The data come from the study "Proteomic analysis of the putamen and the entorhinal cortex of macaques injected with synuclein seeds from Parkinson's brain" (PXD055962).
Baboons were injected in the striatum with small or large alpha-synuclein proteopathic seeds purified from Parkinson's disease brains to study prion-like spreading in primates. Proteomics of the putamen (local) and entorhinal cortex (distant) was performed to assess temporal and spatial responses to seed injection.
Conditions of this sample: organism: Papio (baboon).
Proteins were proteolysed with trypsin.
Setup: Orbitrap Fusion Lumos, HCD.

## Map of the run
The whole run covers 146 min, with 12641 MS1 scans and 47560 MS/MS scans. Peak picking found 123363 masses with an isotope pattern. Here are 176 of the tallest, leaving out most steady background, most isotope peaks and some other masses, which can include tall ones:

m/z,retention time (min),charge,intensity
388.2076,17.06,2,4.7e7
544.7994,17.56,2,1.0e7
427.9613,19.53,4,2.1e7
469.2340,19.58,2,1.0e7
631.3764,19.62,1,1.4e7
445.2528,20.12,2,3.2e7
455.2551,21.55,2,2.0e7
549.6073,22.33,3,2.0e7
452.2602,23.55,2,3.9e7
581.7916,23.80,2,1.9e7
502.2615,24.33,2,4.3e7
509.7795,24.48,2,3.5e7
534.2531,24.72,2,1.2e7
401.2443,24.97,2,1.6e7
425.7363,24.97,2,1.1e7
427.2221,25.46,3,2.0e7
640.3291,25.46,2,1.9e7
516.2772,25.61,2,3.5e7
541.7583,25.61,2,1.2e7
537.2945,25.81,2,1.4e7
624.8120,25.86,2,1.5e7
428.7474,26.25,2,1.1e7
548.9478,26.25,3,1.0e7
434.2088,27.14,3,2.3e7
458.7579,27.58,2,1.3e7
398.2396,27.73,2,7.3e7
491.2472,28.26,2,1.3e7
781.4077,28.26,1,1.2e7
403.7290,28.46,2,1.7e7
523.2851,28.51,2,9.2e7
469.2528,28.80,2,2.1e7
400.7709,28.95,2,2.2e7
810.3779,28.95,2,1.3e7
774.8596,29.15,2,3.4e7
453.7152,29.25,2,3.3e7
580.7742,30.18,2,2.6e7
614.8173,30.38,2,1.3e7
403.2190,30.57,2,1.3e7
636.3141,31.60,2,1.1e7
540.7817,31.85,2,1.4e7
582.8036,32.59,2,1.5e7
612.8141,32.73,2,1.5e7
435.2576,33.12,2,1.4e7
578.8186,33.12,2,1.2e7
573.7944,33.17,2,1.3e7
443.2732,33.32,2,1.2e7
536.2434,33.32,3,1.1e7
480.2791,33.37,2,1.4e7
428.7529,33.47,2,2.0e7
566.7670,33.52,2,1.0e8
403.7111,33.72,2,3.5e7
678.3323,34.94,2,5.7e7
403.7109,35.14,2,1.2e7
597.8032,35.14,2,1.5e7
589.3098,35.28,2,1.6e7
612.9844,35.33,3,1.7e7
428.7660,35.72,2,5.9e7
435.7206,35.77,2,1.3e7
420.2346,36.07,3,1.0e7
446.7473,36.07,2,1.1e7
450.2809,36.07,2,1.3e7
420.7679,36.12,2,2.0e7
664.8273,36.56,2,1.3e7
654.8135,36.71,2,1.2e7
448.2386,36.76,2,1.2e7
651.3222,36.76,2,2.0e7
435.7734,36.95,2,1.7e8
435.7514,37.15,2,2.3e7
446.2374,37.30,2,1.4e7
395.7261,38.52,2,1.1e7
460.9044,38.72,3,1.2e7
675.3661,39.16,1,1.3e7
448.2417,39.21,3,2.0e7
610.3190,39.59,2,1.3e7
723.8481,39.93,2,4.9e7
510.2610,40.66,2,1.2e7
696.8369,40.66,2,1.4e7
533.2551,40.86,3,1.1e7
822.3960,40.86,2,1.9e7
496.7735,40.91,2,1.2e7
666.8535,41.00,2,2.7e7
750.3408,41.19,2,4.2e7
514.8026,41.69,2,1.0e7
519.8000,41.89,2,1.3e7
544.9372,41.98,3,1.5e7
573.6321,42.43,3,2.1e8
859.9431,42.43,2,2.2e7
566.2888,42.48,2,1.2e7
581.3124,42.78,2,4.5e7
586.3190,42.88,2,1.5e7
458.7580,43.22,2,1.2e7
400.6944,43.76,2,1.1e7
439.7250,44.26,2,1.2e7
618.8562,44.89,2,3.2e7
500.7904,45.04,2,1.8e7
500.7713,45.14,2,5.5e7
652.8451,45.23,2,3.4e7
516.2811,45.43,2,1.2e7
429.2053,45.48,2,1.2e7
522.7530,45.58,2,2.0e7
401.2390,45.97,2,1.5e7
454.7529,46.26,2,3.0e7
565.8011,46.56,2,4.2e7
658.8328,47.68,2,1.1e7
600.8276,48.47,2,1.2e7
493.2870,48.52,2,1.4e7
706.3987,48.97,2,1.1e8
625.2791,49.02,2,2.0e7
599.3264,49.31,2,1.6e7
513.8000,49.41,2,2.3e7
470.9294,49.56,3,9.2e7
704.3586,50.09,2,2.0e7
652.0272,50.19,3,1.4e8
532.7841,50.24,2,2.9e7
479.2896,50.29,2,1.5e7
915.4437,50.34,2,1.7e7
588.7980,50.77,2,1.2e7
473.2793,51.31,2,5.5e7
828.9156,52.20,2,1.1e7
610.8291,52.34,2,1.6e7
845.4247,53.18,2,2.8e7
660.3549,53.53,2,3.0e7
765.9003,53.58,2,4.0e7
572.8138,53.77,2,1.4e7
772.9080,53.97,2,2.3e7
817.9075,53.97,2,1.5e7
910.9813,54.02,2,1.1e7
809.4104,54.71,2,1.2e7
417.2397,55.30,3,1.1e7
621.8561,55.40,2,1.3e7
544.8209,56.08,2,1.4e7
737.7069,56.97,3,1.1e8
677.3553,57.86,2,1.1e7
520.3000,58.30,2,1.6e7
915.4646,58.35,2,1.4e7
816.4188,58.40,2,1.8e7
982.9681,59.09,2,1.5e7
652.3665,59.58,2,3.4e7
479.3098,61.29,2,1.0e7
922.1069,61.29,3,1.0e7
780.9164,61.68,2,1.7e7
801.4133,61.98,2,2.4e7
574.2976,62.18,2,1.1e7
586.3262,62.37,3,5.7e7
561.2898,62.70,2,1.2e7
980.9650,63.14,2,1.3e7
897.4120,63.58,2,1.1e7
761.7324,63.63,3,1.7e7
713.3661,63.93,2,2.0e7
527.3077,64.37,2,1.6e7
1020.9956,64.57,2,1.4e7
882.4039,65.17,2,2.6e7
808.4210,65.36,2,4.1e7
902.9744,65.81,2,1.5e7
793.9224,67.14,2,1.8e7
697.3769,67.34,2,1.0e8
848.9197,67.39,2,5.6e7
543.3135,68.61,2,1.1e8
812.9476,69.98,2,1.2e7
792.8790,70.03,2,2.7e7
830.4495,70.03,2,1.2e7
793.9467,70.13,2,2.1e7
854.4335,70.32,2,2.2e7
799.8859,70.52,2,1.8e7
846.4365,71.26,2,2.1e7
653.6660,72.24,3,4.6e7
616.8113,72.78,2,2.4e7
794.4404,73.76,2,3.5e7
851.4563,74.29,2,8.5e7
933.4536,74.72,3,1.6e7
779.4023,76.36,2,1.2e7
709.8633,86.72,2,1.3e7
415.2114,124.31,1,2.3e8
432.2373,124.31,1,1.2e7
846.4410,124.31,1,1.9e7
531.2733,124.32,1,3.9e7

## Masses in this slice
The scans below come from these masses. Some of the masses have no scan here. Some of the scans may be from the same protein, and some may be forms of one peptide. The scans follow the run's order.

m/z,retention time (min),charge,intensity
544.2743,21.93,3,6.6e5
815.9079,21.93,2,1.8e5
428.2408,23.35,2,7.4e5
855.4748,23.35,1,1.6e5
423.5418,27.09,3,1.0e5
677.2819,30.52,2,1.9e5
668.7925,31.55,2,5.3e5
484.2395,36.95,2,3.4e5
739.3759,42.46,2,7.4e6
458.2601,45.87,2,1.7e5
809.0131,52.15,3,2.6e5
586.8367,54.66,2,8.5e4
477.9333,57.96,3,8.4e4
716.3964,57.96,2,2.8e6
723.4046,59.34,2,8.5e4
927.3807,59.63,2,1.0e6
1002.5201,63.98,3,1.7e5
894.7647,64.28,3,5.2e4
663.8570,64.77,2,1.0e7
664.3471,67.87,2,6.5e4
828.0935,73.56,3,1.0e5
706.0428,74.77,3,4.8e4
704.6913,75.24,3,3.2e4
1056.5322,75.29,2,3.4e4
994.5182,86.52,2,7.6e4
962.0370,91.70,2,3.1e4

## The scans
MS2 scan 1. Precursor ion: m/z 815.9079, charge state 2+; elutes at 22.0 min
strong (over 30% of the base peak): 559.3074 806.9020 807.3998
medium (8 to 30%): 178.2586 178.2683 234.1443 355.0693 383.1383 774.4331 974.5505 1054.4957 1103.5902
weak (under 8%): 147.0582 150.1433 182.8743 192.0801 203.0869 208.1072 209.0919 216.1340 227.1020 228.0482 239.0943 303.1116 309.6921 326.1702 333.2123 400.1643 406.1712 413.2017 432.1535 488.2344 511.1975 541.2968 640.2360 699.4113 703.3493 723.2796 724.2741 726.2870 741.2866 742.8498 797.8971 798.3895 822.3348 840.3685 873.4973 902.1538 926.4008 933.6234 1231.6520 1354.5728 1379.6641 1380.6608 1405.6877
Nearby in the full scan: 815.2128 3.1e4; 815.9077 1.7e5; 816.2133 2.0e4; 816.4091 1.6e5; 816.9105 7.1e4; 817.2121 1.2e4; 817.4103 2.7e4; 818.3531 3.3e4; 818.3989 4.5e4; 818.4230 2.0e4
Peptide: QPC[+71.0371]QETVSKPEVSK
Conf.: good
From: Proline rich transmembrane protein 2 (PRRT2, A0A096NMJ3, Papio anubis)
Fragment annotation: 234.1443: y2; 333.2123: y3; 559.3074: y5; 774.4331: y7; 873.4973: y8; 974.5505: y9; 1103.5902: y10; 1231.6520: y11; 1405.6877: y12; 703.3493: y12(2+); 400.1643: b3; 742.8498: b13(2+); 216.1340: y2-H2O; 541.2968: y5-H2O; 208.1072: b2-H2O; 209.0919: b2-NH3; 383.1383: b3-NH3; 511.1975: b4-NH3; 640.2360: b5-NH3; 741.2866: b6-NH3; 926.4008: b8-H2O; 1054.4957: b9-H2O; 1379.6641: b12-H2O; 806.9020: precursor-H2O(2+); 807.3998: precursor-NH3(2+); 227.1020: internal-PE; 303.1116: internal-C[+71.0371]Q; 326.1702: internal-PEV; 413.2017: internal-PEVS; 432.1535: internal-C[+71.0371]QE; 1380.6608: b12-H2O 13C

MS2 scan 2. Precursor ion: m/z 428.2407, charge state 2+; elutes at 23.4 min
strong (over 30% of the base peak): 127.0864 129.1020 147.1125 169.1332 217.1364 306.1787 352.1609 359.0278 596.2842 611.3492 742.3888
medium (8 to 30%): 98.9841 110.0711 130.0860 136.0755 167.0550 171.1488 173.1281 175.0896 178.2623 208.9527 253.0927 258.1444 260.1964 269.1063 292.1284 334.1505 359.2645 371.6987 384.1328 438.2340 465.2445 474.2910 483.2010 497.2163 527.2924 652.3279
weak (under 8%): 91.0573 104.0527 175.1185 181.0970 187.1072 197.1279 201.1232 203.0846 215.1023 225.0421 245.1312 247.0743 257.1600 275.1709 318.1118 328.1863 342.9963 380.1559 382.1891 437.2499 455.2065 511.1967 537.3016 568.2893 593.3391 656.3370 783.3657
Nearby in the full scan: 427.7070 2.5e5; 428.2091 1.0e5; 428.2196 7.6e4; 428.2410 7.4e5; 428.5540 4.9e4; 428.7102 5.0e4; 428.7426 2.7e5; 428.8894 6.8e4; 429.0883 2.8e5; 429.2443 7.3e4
Peptide: IMHDVIK
Conf.: firm
From: Syntaxin-binding protein 1 (STXBP1, A0A2I3MJQ0, Papio anubis)
Fragment annotation: 147.1125: y1; 260.1964: y2; 359.2645: y3; 474.2910: y4; 611.3492: y5; 306.1787: y5(2+); 742.3888: y6; 371.6987: y6(2+); 245.1312: b2; 382.1891: b3; 497.2163: b4; 596.2842: b5; 129.1020: y1-H2O; 130.0860: y1-NH3; 593.3391: y5-H2O; 217.1364: a2; 568.2893: a5; 328.1863: internal-DVI; 352.1609: internal-HDV; 384.1328: internal-MHD; 465.2445: internal-HDVI; 483.2010: internal-MHDV; 104.0527: imm(M); 110.0711: imm(H)
Probably mixed in: AMDVYQK (2+), giving 203.0846: b2; 275.1709: y2; 318.1118: b3; 438.2340: y3; 537.3016: y4; 652.3279: y5; 783.3657: y6

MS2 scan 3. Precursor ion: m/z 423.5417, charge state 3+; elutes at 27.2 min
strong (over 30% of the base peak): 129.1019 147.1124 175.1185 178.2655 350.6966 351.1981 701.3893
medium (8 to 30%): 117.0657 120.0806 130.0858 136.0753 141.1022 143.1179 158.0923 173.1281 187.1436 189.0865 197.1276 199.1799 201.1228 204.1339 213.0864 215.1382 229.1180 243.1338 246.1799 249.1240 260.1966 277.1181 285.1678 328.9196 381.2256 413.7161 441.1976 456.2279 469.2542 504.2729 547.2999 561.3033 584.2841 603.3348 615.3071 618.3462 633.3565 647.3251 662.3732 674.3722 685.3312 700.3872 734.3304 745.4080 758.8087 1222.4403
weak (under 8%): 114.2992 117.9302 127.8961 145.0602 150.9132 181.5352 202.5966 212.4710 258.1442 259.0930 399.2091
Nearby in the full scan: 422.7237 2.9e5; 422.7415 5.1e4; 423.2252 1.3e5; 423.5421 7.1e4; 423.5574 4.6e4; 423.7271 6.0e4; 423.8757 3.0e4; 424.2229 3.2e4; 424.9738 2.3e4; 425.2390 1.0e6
Peptide: RQNGQTDFFR
Conf.: good
From: Tenascin-R (TNR, A0A096NDK5, Papio anubis)
Fragment annotation: 175.1185: y1; 469.2542: y3; 285.1678: b2; 399.2091: b3; 456.2279: b4; 584.2841: b5; 685.3312: b6; 158.0923: y1-NH3; 120.0806: imm(F)

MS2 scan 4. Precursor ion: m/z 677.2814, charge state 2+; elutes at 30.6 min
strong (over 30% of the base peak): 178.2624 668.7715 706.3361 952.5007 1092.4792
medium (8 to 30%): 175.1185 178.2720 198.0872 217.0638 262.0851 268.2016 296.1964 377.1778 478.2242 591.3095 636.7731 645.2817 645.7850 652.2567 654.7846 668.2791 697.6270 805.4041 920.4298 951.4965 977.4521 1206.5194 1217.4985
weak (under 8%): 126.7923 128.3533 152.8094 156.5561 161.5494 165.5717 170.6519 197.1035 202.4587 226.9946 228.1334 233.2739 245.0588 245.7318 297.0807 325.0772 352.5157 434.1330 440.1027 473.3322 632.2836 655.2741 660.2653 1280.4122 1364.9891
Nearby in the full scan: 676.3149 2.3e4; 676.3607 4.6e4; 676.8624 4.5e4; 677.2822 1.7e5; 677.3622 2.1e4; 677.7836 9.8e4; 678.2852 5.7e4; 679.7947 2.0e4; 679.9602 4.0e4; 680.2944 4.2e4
Peptide: M[+15.9949]NN[+0.9840]GDVDLTSDR
Conf.: firm
From: Contactin-1 (CNTN1, A0A096MQ08, Papio anubis)
Fragment annotation: 175.1185: y1; 377.1778: y3; 478.2242: y4; 591.3095: y5; 706.3361: y6; 805.4041: y7; 920.4298: y8; 977.4521: y9; 1092.4792: y10; 1206.5194: y11; 262.0851: b2; 434.1330: b4; 198.0872: b2-CH4SO; 245.0588: b2-NH3; 645.2817: precursor-CH4SO(2+); 668.2791: precursor-H2O(2+); 668.7715: precursor-NH3(2+); 645.7850: precursor-CH4SO(2+) 13C

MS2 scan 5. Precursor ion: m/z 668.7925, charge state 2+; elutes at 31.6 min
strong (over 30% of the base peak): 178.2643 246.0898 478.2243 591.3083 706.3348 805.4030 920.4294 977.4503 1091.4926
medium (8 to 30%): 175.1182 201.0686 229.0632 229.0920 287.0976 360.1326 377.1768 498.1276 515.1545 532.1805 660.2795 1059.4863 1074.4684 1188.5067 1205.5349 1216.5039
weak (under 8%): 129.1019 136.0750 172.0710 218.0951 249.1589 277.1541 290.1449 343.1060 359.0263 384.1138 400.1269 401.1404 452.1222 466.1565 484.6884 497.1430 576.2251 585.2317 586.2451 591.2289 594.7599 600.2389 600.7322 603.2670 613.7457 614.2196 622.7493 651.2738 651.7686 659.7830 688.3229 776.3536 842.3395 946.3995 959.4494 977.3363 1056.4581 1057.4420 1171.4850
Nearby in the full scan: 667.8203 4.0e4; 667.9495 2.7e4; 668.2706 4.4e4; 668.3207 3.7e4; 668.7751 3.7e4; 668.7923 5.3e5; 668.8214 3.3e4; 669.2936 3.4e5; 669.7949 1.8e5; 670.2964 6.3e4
Compared with scan 4, this peptide measures about 16.98 Da lighter. Shared peaks include scan 4's y1, y3, y4, y5, y6, y7, y8 and y9.
Peptide: MNNGDVDLTSDR
Conf.: firm
From: Contactin-1 (CNTN1, A0A096MQ08, Papio anubis)
Fragment annotation: 175.1182: y1; 290.1449: y2; 377.1768: y3; 478.2243: y4; 591.3083: y5; 706.3348: y6; 805.4030: y7; 920.4294: y8; 977.4503: y9; 1091.4926: y10; 1205.5349: y11; 603.2670: y11(2+); 246.0898: b2; 360.1326: b3; 532.1805: b5; 688.3229: y6-H2O; 1074.4684: y10-NH3; 1188.5067: y11-NH3; 594.7599: y11-NH3(2+); 229.0632: b2-NH3; 343.1060: b3-NH3; 400.1269: b4-NH3; 515.1545: b5-NH3; 614.2196: b6-NH3; 842.3395: b8-NH3; 218.0951: a2; 659.7830: precursor-H2O(2+); 660.2795: precursor-NH3(2+); 172.0710: internal-NG; 229.0920: internal-NN; 287.0976: internal-NGD; 401.1404: internal-NNGD

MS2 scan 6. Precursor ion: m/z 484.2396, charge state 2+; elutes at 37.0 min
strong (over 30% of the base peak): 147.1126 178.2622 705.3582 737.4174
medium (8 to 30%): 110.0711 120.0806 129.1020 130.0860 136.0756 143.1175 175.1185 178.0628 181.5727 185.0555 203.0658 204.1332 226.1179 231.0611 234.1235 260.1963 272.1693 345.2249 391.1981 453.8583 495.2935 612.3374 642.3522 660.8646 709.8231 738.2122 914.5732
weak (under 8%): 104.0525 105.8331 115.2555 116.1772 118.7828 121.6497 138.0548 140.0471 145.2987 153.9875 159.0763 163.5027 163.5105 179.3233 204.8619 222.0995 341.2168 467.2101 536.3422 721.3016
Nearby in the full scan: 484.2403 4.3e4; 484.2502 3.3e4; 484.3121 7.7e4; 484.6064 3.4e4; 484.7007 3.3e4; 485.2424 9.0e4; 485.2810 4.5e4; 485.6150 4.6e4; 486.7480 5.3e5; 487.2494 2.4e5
Peptide: DDSNLYIK
Conf.: good
From: C-1-tetrahydrofolate synthase, cytoplasmic (A0A8I5NUH9, Papio anubis)
Fragment annotation: 147.1126: y1; 260.1963: y2; 536.3422: y4; 737.4174: y6; 231.0611: b2; 129.1020: y1-H2O; 130.0860: y1-NH3; 203.0658: a2; 391.1981: internal-NLY; 136.0756: imm(Y)

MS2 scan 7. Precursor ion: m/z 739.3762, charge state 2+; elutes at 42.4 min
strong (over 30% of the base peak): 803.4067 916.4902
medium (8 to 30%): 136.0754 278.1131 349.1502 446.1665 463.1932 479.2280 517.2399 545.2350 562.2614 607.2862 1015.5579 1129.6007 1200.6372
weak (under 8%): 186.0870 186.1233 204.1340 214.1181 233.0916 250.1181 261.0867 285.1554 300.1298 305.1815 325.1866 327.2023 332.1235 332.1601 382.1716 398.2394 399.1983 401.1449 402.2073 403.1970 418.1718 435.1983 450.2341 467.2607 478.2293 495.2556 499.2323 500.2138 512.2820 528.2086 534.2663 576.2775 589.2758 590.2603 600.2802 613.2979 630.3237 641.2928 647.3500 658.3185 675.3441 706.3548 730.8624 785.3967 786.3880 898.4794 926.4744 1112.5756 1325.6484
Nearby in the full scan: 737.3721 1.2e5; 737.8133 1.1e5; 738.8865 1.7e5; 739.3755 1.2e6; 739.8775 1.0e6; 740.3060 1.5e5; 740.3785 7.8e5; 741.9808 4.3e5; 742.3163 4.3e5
Peptide: YNANVLPVQC[+71.0371]TGK
Conf.: good
From: Sodium/potassium-transporting ATPase subunit beta (ATP1B1, A0A096MRZ6, Papio anubis)
Fragment annotation: 204.1340: y2; 305.1815: y3; 479.2280: y4; 607.2862: y5; 706.3548: y6; 803.4067: y7; 402.2073: y7(2+); 916.4902: y8; 1015.5579: y9; 1129.6007: y10; 1200.6372: y11; 278.1131: b2; 349.1502: b3; 463.1932: b4; 562.2614: b5; 675.3441: b6; 186.1233: y2-H2O; 589.2758: y5-H2O; 590.2603: y5-NH3; 785.3967: y7-H2O; 786.3880: y7-NH3; 898.4794: y8-H2O; 450.2341: y8-NH3(2+); 1112.5756: y10-NH3; 261.0867: b2-NH3; 332.1235: b3-NH3; 446.1665: b4-NH3; 545.2350: b5-NH3; 658.3185: b6-NH3; 250.1181: a2; 435.1983: a4; 534.2663: a5; 647.3500: a6; 730.8624: precursor-NH3(2+); 186.0870: internal-NA; 214.1181: internal-NV; 285.1554: internal-ANV; 300.1298: internal-NAN; 325.1866: internal-PVQ; 327.2023: internal-NVL; 398.2394: internal-ANVL; 399.1983: internal-NANV; 499.2323: internal-PVQC[+71.0371]; 600.2802: internal-PVQC[+71.0371]T; 136.0754: imm(Y)

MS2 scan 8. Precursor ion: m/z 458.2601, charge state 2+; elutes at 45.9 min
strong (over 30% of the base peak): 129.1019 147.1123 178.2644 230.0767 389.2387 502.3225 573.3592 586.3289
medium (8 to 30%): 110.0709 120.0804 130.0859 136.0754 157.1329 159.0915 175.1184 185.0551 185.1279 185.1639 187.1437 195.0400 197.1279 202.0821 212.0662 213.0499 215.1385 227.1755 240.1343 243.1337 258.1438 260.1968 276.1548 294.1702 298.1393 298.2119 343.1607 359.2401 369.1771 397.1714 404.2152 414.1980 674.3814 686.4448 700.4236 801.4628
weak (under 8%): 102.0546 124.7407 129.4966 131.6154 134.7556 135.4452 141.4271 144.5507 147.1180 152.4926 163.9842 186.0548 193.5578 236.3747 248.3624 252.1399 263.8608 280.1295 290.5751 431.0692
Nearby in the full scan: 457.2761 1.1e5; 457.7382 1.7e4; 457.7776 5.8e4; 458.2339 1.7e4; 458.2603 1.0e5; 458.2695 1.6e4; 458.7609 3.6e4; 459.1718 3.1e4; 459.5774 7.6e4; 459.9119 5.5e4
Peptide: DNLAILEK
Conf.: firm
From: Calcium binding protein 39 like (CAB39L, A0A8I5N962, Papio anubis)
Fragment annotation: 147.1123: y1; 276.1548: y2; 389.2387: y3; 502.3225: y4; 573.3592: y5; 686.4448: y6; 230.0767: b2; 343.1607: b3; 414.1980: b4; 129.1019: y1-H2O; 130.0859: y1-NH3; 258.1438: y2-H2O; 212.0662: b2-H2O; 213.0499: b2-NH3; 397.1714: b4-NH3; 202.0821: a2; 298.2119: internal-LAI; 102.0546: imm(E)

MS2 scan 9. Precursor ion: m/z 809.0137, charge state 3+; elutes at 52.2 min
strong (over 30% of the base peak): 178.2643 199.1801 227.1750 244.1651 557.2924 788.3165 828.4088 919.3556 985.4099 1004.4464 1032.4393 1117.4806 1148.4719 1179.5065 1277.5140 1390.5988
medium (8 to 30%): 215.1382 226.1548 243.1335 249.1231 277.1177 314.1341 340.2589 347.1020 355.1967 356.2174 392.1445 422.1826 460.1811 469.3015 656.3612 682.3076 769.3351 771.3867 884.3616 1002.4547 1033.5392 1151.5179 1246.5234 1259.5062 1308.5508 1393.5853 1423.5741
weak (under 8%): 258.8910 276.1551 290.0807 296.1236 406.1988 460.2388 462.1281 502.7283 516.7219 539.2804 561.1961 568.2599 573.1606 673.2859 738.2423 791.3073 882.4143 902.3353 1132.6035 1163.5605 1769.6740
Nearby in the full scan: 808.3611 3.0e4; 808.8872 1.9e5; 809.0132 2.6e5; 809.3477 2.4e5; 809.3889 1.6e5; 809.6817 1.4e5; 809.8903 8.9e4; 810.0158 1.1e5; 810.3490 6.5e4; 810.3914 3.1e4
Peptide: DSAQRDDMIFEDC[+71.0371]GDVPSEPK
Conf.: good
From: Sodium/potassium-transporting ATPase subunit beta (ATP1B1, A0A096MRZ6, Papio anubis)
Fragment annotation: 244.1651: y2; 460.2388: y4; 557.2924: y5; 656.3612: y6; 771.3867: y7; 828.4088: y8; 1002.4547: y9; 1117.4806: y10; 1246.5234: y11; 1393.5853: y12; 673.2859: b6; 788.3165: b7; 919.3556: b8; 460.1811: b8(2+); 1032.4393: b9; 516.7219: b9(2+); 1179.5065: b10; 1308.5508: b11; 1423.5741: b12; 1769.6740: b15; 226.1548: y2-H2O; 355.1967: y3-H2O; 539.2804: y5-H2O; 406.1988: y8-NH3(2+); 902.3353: b8-NH3; 1004.4464: a9; 1151.5179: a10; 249.1231: internal-FE-CO; 277.1177: internal-FE; 290.0807: internal-DC[+71.0371]; 296.1236: internal-PSE-H2O; 314.1341: internal-PSE; 347.1020: internal-DC[+71.0371]G; 392.1445: internal-FED; 462.1281: internal-DC[+71.0371]GD

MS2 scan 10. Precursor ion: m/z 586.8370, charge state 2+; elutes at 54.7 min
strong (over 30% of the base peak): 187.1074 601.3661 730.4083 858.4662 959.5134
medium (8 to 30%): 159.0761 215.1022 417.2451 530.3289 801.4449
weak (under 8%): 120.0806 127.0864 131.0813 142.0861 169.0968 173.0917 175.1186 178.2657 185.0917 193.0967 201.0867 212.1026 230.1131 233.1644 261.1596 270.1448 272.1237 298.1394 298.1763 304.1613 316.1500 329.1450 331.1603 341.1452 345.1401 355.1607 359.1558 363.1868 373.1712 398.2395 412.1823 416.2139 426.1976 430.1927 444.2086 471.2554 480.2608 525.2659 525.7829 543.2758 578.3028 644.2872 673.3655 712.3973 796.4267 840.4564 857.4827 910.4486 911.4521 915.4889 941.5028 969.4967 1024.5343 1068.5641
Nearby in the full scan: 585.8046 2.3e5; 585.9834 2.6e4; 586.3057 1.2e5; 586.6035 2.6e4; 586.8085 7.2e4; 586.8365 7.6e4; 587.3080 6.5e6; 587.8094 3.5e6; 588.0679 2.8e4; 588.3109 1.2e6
Peptide: TTLAIFQPPGK
Conf.: tentative
From: CACN subunit beta associated regulatory protein (A0A2I3M2F3, Papio anubis), if the peptide is right
Fragment annotation: 398.2395: y4; 673.3655: y6; 857.4827: y8; 187.1074: y2-NH3; 840.4564: y8-NH3; 185.0917: b2-H2O; 298.1763: b3-H2O; 120.0806: imm(F)
Probably mixed in: DVTGAEALLER (2+), giving 175.1186: y1; 215.1022: b2; 304.1613: y2; 316.1500: b3; 373.1712: b4; 417.2451: y3; 444.2086: b5; 530.3289: y4; 601.3661: y5; 644.2872: b7; 730.4083: y6; 801.4449: y7; 858.4662: y8; 959.5134: y9

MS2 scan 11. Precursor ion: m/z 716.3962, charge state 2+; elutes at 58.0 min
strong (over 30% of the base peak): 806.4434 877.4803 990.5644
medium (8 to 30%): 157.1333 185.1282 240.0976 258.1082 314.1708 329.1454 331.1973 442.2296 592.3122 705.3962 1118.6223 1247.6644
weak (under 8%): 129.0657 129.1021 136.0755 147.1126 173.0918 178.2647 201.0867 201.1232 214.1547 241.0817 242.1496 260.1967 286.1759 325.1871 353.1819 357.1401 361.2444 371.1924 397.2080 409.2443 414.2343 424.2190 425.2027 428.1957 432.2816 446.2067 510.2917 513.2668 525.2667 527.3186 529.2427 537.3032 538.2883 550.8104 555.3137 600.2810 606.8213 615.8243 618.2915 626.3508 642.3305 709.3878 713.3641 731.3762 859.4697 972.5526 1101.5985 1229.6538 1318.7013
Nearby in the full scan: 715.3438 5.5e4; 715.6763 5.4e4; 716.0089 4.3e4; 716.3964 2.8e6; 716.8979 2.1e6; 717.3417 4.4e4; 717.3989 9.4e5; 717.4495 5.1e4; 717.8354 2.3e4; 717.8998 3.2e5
Peptide: LAEQIATLC[+57.0215]ATLK
Conf.: firm
From: Syntaxin-binding protein 1 (STXBP1, A0A2I3MJQ0, Papio anubis)
Fragment annotation: 147.1126: y1; 260.1967: y2; 361.2444: y3; 432.2816: y4; 592.3122: y5; 705.3962: y6; 806.4434: y7; 877.4803: y8; 990.5644: y9; 1118.6223: y10; 1247.6644: y11; 1318.7013: y12; 185.1282: b2; 314.1708: b3; 442.2296: b4; 555.3137: b5; 626.3508: b6; 129.1021: y1-H2O; 859.4697: y8-H2O; 972.5526: y9-H2O; 1101.5985: y10-NH3; 550.8104: y10-H2O(2+); 1229.6538: y11-H2O; 615.8243: y11-NH3(2+); 424.2190: b4-H2O; 425.2027: b4-NH3; 537.3032: b5-H2O; 538.2883: b5-NH3; 709.3878: b7-H2O; 157.1333: a2; 286.1759: a3; 414.2343: a4; 527.3186: a5; 173.0918: internal-AT; 201.0867: internal-AE; 214.1547: internal-QI-CO; 240.0976: internal-EQ-H2O; 242.1496: internal-QI; 258.1082: internal-EQ; 329.1454: internal-AEQ; 353.1819: internal-EQI-H2O; 371.1924: internal-EQI; 446.2067: internal-ATLC[+57.0215]

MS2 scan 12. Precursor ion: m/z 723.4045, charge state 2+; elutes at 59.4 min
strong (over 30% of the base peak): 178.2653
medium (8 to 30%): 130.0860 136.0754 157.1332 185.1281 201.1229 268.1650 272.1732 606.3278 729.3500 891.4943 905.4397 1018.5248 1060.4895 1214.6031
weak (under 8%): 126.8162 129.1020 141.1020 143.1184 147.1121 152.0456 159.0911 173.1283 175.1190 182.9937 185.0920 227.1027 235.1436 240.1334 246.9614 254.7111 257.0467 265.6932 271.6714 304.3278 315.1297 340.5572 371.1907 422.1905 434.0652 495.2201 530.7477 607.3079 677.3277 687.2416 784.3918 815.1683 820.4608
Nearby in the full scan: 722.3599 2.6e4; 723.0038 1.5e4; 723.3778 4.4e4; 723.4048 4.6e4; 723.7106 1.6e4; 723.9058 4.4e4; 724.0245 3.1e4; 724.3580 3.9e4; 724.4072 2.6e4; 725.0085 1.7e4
Peptide: LAEQIATLC[+71.0371]ATLK
Conf.: speculative
From: Syntaxin-binding protein 1 (STXBP1, A0A2I3MJQ0, Papio anubis), if the peptide is right
Fragment annotation: 147.1121: y1; 606.3278: y5; 820.4608: y7; 891.4943: y8; 185.1281: b2; 129.1020: y1-H2O; 130.0860: y1-NH3; 157.1332: a2

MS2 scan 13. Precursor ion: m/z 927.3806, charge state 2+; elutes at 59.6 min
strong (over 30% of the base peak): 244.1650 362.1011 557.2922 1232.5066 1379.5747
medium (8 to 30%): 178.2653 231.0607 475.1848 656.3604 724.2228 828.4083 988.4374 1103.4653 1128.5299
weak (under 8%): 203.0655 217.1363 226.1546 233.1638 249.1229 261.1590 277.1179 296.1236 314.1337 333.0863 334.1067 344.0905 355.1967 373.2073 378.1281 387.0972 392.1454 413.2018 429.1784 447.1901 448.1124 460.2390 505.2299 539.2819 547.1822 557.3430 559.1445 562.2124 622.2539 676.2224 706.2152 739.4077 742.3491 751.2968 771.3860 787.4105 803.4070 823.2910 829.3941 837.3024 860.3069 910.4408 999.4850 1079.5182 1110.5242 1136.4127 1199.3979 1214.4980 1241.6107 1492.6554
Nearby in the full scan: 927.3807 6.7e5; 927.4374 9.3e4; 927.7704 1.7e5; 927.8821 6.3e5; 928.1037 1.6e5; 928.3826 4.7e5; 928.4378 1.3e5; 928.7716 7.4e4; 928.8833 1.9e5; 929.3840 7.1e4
Relative to scan 9, this peptide measures about 571.27 Da lighter. The peaks in common include that scan's y2, y4, y5, y6, y7 and y8.
Peptide: DDMIFEDC[+57.0215]GDVPSEPK
Conf.: firm
From: Sodium/potassium-transporting ATPase subunit beta (ATP1B1, A0A096MRZ6, Papio anubis)
Fragment annotation: 244.1650: y2; 373.2073: y3; 460.2390: y4; 557.2922: y5; 656.3604: y6; 771.3860: y7; 828.4083: y8; 988.4374: y9; 1103.4653: y10; 1232.5066: y11; 1379.5747: y12; 1492.6554: y13; 231.0607: b2; 362.1011: b3; 475.1848: b4; 622.2539: b5; 751.2968: b6; 226.1546: y2-H2O; 355.1967: y3-H2O; 539.2819: y5-H2O; 1214.4980: y11-H2O; 344.0905: b3-H2O; 203.0655: a2; 334.1067: a3; 447.1901: a4; 233.1638: internal-IF-CO; 249.1229: internal-FE-CO; 261.1590: internal-IF; 277.1179: internal-FE; 296.1236: internal-PSE-H2O; 314.1337: internal-PSE; 333.0863: internal-DC[+57.0215]G; 392.1454: internal-FED; 413.2018: internal-VPSE; 448.1124: internal-DC[+57.0215]GD; 505.2299: internal-IFED

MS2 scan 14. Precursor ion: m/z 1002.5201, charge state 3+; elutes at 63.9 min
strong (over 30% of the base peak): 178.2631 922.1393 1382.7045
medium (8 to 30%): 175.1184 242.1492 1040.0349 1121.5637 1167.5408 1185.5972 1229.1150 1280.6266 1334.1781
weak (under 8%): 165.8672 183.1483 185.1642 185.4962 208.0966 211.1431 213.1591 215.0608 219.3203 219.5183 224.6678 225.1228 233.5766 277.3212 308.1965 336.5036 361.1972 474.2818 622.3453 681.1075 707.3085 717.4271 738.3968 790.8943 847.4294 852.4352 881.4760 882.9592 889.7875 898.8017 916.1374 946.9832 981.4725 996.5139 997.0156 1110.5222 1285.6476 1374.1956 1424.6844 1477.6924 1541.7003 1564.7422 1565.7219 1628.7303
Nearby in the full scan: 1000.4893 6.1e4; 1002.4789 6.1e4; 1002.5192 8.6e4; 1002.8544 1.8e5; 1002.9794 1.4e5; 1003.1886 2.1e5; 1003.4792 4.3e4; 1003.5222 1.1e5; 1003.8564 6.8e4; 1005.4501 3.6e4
Peptide: LQPPLSQYSVQALRPGSC[+57.0215]YE[+14.0157]VSVSAVR
Conf.: fair
From: Tenascin-R (TNR, A0A096NDK5, Papio anubis), if the peptide is right
Fragment annotation: 175.1184: y1; 717.4271: y7; 1424.6844: y13; 790.8943: y14(2+); 847.4294: y15(2+); 882.9592: y16(2+); 946.9832: y17(2+); 996.5139: y18(2+); 1040.0349: y19(2+); 1121.5637: y20(2+); 1185.5972: y21(2+); 1229.1150: y22(2+); 1285.6476: y23(2+); 1334.1781: y24(2+); 889.7875: y24(3+); 1382.7045: y25(2+); 922.1393: y25(3+); 242.1492: b2; 1374.1956: y25-NH3(2+); 225.1228: b2-NH3; 308.1965: internal-PPL; 997.0156: y18(2+) 13C

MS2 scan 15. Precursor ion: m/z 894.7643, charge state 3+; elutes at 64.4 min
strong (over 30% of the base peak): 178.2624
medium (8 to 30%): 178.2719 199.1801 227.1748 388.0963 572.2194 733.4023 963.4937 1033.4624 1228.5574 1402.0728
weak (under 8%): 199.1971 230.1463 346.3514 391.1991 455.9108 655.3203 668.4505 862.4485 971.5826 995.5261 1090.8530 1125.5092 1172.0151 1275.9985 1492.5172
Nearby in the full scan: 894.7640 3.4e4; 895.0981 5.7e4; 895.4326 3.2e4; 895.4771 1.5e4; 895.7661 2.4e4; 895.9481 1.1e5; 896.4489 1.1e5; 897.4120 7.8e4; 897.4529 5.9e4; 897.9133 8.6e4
Peptide: LILNYSPRDEEEEMTEVSLDATK
Conf.: good
From: Tenascin-R (TNR, A0A096NDK5, Papio anubis)
Fragment annotation: 733.4023: y7; 862.4485: y8; 963.4937: y9; 1033.4624: y18(2+); 1172.0151: y20(2+); 1228.5574: y21(2+); 227.1748: b2; 230.1463: y2-H2O; 199.1801: a2; 391.1991: internal-LNY

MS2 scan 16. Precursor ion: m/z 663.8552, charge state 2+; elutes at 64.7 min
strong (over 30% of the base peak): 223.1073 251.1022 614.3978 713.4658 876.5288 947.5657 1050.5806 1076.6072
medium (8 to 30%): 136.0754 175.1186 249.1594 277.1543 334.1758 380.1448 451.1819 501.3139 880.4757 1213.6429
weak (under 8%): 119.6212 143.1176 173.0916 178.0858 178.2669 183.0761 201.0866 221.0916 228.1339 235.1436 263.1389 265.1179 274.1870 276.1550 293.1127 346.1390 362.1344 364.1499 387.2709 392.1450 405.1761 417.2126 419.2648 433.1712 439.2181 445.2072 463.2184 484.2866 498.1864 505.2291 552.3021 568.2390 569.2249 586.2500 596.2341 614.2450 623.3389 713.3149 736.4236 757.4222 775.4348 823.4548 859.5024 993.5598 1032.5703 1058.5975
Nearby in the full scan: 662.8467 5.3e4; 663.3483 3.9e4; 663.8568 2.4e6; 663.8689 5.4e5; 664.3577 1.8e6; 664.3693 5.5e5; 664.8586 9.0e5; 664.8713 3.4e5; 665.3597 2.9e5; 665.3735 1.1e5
Peptide: SYEAYVLNIVR
Conf.: firm
From: Sodium/potassium-transporting ATPase subunit beta (ATP1B1, A0A096MRZ6, Papio anubis)
Fragment annotation: 175.1186: y1; 274.1870: y2; 387.2709: y3; 501.3139: y4; 614.3978: y5; 713.4658: y6; 876.5288: y7; 947.5657: y8; 1076.6072: y9; 251.1022: b2; 380.1448: b3; 451.1819: b4; 614.2450: b5; 713.3149: b6; 484.2866: y4-NH3; 859.5024: y7-NH3; 1058.5975: y9-H2O; 362.1344: b3-H2O; 433.1712: b4-H2O; 596.2341: b5-H2O; 223.1073: a2; 586.2500: a5; 173.0916: internal-EA-CO; 183.0761: internal-EA-H2O; 201.0866: internal-EA; 228.1339: internal-LN; 235.1436: internal-YV-CO; 263.1389: internal-YV; 265.1179: internal-YE-CO; 293.1127: internal-YE; 334.1758: internal-AYV; 346.1390: internal-YEA-H2O; 364.1499: internal-YEA; 463.2184: internal-EAYV; 136.0754: imm(Y)

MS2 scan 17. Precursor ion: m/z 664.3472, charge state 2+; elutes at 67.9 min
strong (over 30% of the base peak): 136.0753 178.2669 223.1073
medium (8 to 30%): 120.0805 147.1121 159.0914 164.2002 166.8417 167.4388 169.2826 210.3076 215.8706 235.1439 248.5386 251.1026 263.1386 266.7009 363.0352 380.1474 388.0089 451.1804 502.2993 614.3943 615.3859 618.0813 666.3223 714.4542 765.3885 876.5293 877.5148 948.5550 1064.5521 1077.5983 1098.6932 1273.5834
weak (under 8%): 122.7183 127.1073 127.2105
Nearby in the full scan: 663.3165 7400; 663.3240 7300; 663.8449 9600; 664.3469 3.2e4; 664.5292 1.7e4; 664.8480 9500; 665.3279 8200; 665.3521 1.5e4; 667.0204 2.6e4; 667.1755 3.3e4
Against scan 16, this peptide measures about 0.98 Da heavier. The peaks in common include scan 16's b2, b3 and b4. Shifted by that mass: scan 16's y4 to 502.2993, y5 to 615.3859, y6 to 714.4542, y7 to 877.5148, y8 to 948.5550.
Peptide: SYEAYVLN[+0.9840]IVR
Conf.: good
From: Sodium/potassium-transporting ATPase subunit beta (ATP1B1, A0A096MRZ6, Papio anubis)
Fragment annotation: 502.2993: y4; 615.3859: y5; 714.4542: y6; 877.5148: y7; 948.5550: y8; 1077.5983: y9; 251.1026: b2; 380.1474: b3; 451.1804: b4; 223.1073: a2; 136.0753: imm(Y)

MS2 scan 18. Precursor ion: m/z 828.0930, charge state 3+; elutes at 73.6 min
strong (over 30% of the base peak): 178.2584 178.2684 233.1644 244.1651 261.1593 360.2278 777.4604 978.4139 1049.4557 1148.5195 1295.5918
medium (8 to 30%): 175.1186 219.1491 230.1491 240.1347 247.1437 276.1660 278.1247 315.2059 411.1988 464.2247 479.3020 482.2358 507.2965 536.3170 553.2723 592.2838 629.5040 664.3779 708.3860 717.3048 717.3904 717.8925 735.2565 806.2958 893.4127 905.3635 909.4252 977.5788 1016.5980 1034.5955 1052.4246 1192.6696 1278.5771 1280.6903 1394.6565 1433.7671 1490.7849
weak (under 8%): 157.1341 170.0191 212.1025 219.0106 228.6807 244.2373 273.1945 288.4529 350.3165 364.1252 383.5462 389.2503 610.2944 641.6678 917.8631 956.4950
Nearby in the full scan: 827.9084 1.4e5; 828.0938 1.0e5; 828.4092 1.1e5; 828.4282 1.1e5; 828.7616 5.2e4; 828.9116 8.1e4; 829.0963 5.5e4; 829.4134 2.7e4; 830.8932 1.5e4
Peptide: AGGPGAAAGPGEVGPGSGTGTVLQFLTR
Conf.: firm
From: CACN subunit beta associated regulatory protein (A0A2I3M2F3, Papio anubis)
Fragment annotation: 175.1186: y1; 276.1660: y2; 389.2503: y3; 536.3170: y4; 664.3779: y5; 777.4604: y6; 977.5788: y8; 1034.5955: y9; 1192.6696: y11; 1433.7671: y14; 717.3904: y14(2+); 1490.7849: y15; 411.1988: b6; 482.2358: b7; 553.2723: b8; 610.2944: b9; 893.4127: b12; 708.3860: y14-H2O(2+); 956.4950: y20-H2O(2+); 464.2247: b7-H2O; 592.2838: b9-H2O; 212.1025: internal-GGP; 717.8925: y14(2+) 13C
Probably mixed in: FLVFVANFDENDPK (2+), giving 244.1651: y2; 261.1593: b2; 360.2278: b3; 507.2965: b4; 717.3048: y6; 978.4139: y8; 1049.4557: y9; 1148.5195: y10; 1295.5918: y11; 1394.6565: y12

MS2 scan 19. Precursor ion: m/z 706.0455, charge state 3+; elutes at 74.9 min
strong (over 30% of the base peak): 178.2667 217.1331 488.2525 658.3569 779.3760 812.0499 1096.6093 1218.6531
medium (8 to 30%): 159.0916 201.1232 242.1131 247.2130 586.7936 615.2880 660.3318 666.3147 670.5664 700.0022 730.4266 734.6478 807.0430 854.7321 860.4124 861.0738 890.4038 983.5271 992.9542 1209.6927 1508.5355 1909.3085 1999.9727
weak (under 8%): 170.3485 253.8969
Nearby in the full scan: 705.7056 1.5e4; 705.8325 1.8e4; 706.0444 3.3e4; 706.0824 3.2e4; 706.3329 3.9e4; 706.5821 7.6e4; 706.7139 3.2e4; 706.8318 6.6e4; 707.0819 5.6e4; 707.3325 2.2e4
Peptide: KGPNIVGPYGLLQPFADAMK
Conf.: tentative
From: NADH-ubiquinone oxidoreductase chain 1 (ND1, K9MVJ3, Papio anubis), if the peptide is right
Fragment annotation: 779.3760: y7; 983.5271: b10; 1096.6093: b11; 1209.6927: b12; 890.4038: y8-NH3

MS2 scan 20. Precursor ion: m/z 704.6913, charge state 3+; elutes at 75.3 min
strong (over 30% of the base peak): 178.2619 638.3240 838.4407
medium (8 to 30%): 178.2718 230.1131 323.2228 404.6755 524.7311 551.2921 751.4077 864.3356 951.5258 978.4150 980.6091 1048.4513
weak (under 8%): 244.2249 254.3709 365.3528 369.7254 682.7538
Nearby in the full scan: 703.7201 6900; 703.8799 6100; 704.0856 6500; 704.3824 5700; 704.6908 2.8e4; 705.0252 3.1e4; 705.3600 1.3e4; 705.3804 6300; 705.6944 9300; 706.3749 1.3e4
Peptide: YAEEQQDLALLSISTFQR
Conf.: good
From: AP-3 complex subunit beta (AP3B2, A0A2I3LMT2, Papio anubis)
Fragment annotation: 551.2921: y4; 638.3240: y5; 751.4077: y6; 838.4407: y7; 951.5258: y8; 864.3356: b7; 1048.4513: b9

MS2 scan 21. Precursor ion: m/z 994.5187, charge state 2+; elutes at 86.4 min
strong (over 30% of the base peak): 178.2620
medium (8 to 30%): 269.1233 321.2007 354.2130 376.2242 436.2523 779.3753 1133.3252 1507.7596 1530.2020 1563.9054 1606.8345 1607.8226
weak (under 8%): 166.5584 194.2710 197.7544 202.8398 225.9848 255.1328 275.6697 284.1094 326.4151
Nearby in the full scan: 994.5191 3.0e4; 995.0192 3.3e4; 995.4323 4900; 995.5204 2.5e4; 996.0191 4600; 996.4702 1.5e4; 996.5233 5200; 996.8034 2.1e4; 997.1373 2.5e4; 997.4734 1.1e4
Peptide: GPNIVGPYGLLQPFADAMK
Conf.: tentative
From: NADH-ubiquinone oxidoreductase chain 1 (ND1, K9MVJ3, Papio anubis), if the peptide is right
Fragment annotation: 779.3753: y7; 1507.7596: y14; 1606.8345: y15; 269.1233: b3

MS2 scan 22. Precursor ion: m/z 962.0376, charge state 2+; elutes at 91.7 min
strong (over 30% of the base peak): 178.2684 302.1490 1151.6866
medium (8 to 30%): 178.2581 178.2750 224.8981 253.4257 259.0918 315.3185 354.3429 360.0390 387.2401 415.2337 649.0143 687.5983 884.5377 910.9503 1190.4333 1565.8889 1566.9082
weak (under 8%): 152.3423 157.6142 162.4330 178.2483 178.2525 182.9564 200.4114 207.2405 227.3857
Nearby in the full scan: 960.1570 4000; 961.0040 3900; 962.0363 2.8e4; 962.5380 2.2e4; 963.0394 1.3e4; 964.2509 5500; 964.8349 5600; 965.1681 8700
Peptide: EEVPGFIPGLAILQIGNR
Conf.: tentative
From: C-1-tetrahydrofolate synthase, cytoplasmic (A0A8I5NUH9, Papio anubis), if the peptide is right
Fragment annotation: 884.5377: y8; 1151.6866: y11; 1565.8889: y15; 259.0918: b2; 302.1490: internal-PGF; 415.2337: internal-PGFI

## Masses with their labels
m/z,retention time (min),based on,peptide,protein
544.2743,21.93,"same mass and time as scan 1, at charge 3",QPC[+71.0371]QETVSKPEVSK,PRRT2
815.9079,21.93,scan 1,QPC[+71.0371]QETVSKPEVSK,PRRT2
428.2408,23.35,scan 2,IMHDVIK,STXBP1
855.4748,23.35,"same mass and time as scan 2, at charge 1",IMHDVIK,STXBP1
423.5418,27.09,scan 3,RQNGQTDFFR,TNR
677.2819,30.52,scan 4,M[+15.9949]NN[+0.9840]GDVDLTSDR,CNTN1
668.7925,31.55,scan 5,MNNGDVDLTSDR,CNTN1
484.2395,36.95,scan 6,DDSNLYIK,"C-1-tetrahydrofolate synthase, cytoplasmic (A0A8I5NUH9)"
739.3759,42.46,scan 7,YNANVLPVQC[+71.0371]TGK,ATP1B1
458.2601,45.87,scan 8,DNLAILEK,CAB39L
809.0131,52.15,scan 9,DSAQRDDMIFEDC[+71.0371]GDVPSEPK,ATP1B1
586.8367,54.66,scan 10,TTLAIFQPPGK (uncertain),"CACN subunit beta associated regulatory protein (A0A2I3M2F3), if the peptide is right"
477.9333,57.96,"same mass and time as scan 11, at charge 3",LAEQIATLC[+57.0215]ATLK,STXBP1
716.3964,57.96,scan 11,LAEQIATLC[+57.0215]ATLK,STXBP1
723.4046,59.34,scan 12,LAEQIATLC[+71.0371]ATLK (only a guess),"STXBP1, if the peptide is right"
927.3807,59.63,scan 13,DDMIFEDC[+57.0215]GDVPSEPK,ATP1B1
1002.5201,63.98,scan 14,LQPPLSQYSVQALRPGSC[+57.0215]YE[+14.0157]VSVSAVR (uncertain),"TNR, if the peptide is right"
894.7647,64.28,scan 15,LILNYSPRDEEEEMTEVSLDATK,TNR
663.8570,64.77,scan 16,SYEAYVLNIVR,ATP1B1
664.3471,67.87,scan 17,SYEAYVLN[+0.9840]IVR,ATP1B1
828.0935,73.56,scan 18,AGGPGAAAGPGEVGPGSGTGTVLQFLTR,CACN subunit beta associated regulatory protein (A0A2I3M2F3)
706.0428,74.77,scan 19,KGPNIVGPYGLLQPFADAMK (uncertain),"ND1, if the peptide is right"
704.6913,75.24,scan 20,YAEEQQDLALLSISTFQR,AP3B2
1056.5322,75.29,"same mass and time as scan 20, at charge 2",YAEEQQDLALLSISTFQR,AP3B2
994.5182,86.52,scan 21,GPNIVGPYGLLQPFADAMK (uncertain),"ND1, if the peptide is right"
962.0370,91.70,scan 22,EEVPGFIPGLAILQIGNR (uncertain),"C-1-tetrahydrofolate synthase, cytoplasmic (A0A8I5NUH9), if the peptide is right"

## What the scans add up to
- Scans 2 and 11: 2 peptides of Syntaxin-binding protein 1 (STXBP1, A0A2I3MJQ0, Papio anubis). These scans cover residues 14-20 and 172-184 of its 594 residues. Scan 12 may belong here too.
- Scans 3 and 15: 2 peptides of Tenascin-R (TNR, A0A096NDK5, Papio anubis). These scans cover residues 804-826 and 1183-1192 of its 1358 residues. Scan 14 may belong here too.
- Scans 7, 9, 13, 16 and 17: 4 peptides of Sodium/potassium-transporting ATPase subunit beta (ATP1B1, A0A096MRZ6, Papio anubis). These scans cover residues 97-107, 114-134 and 204-216 of its 303 residues.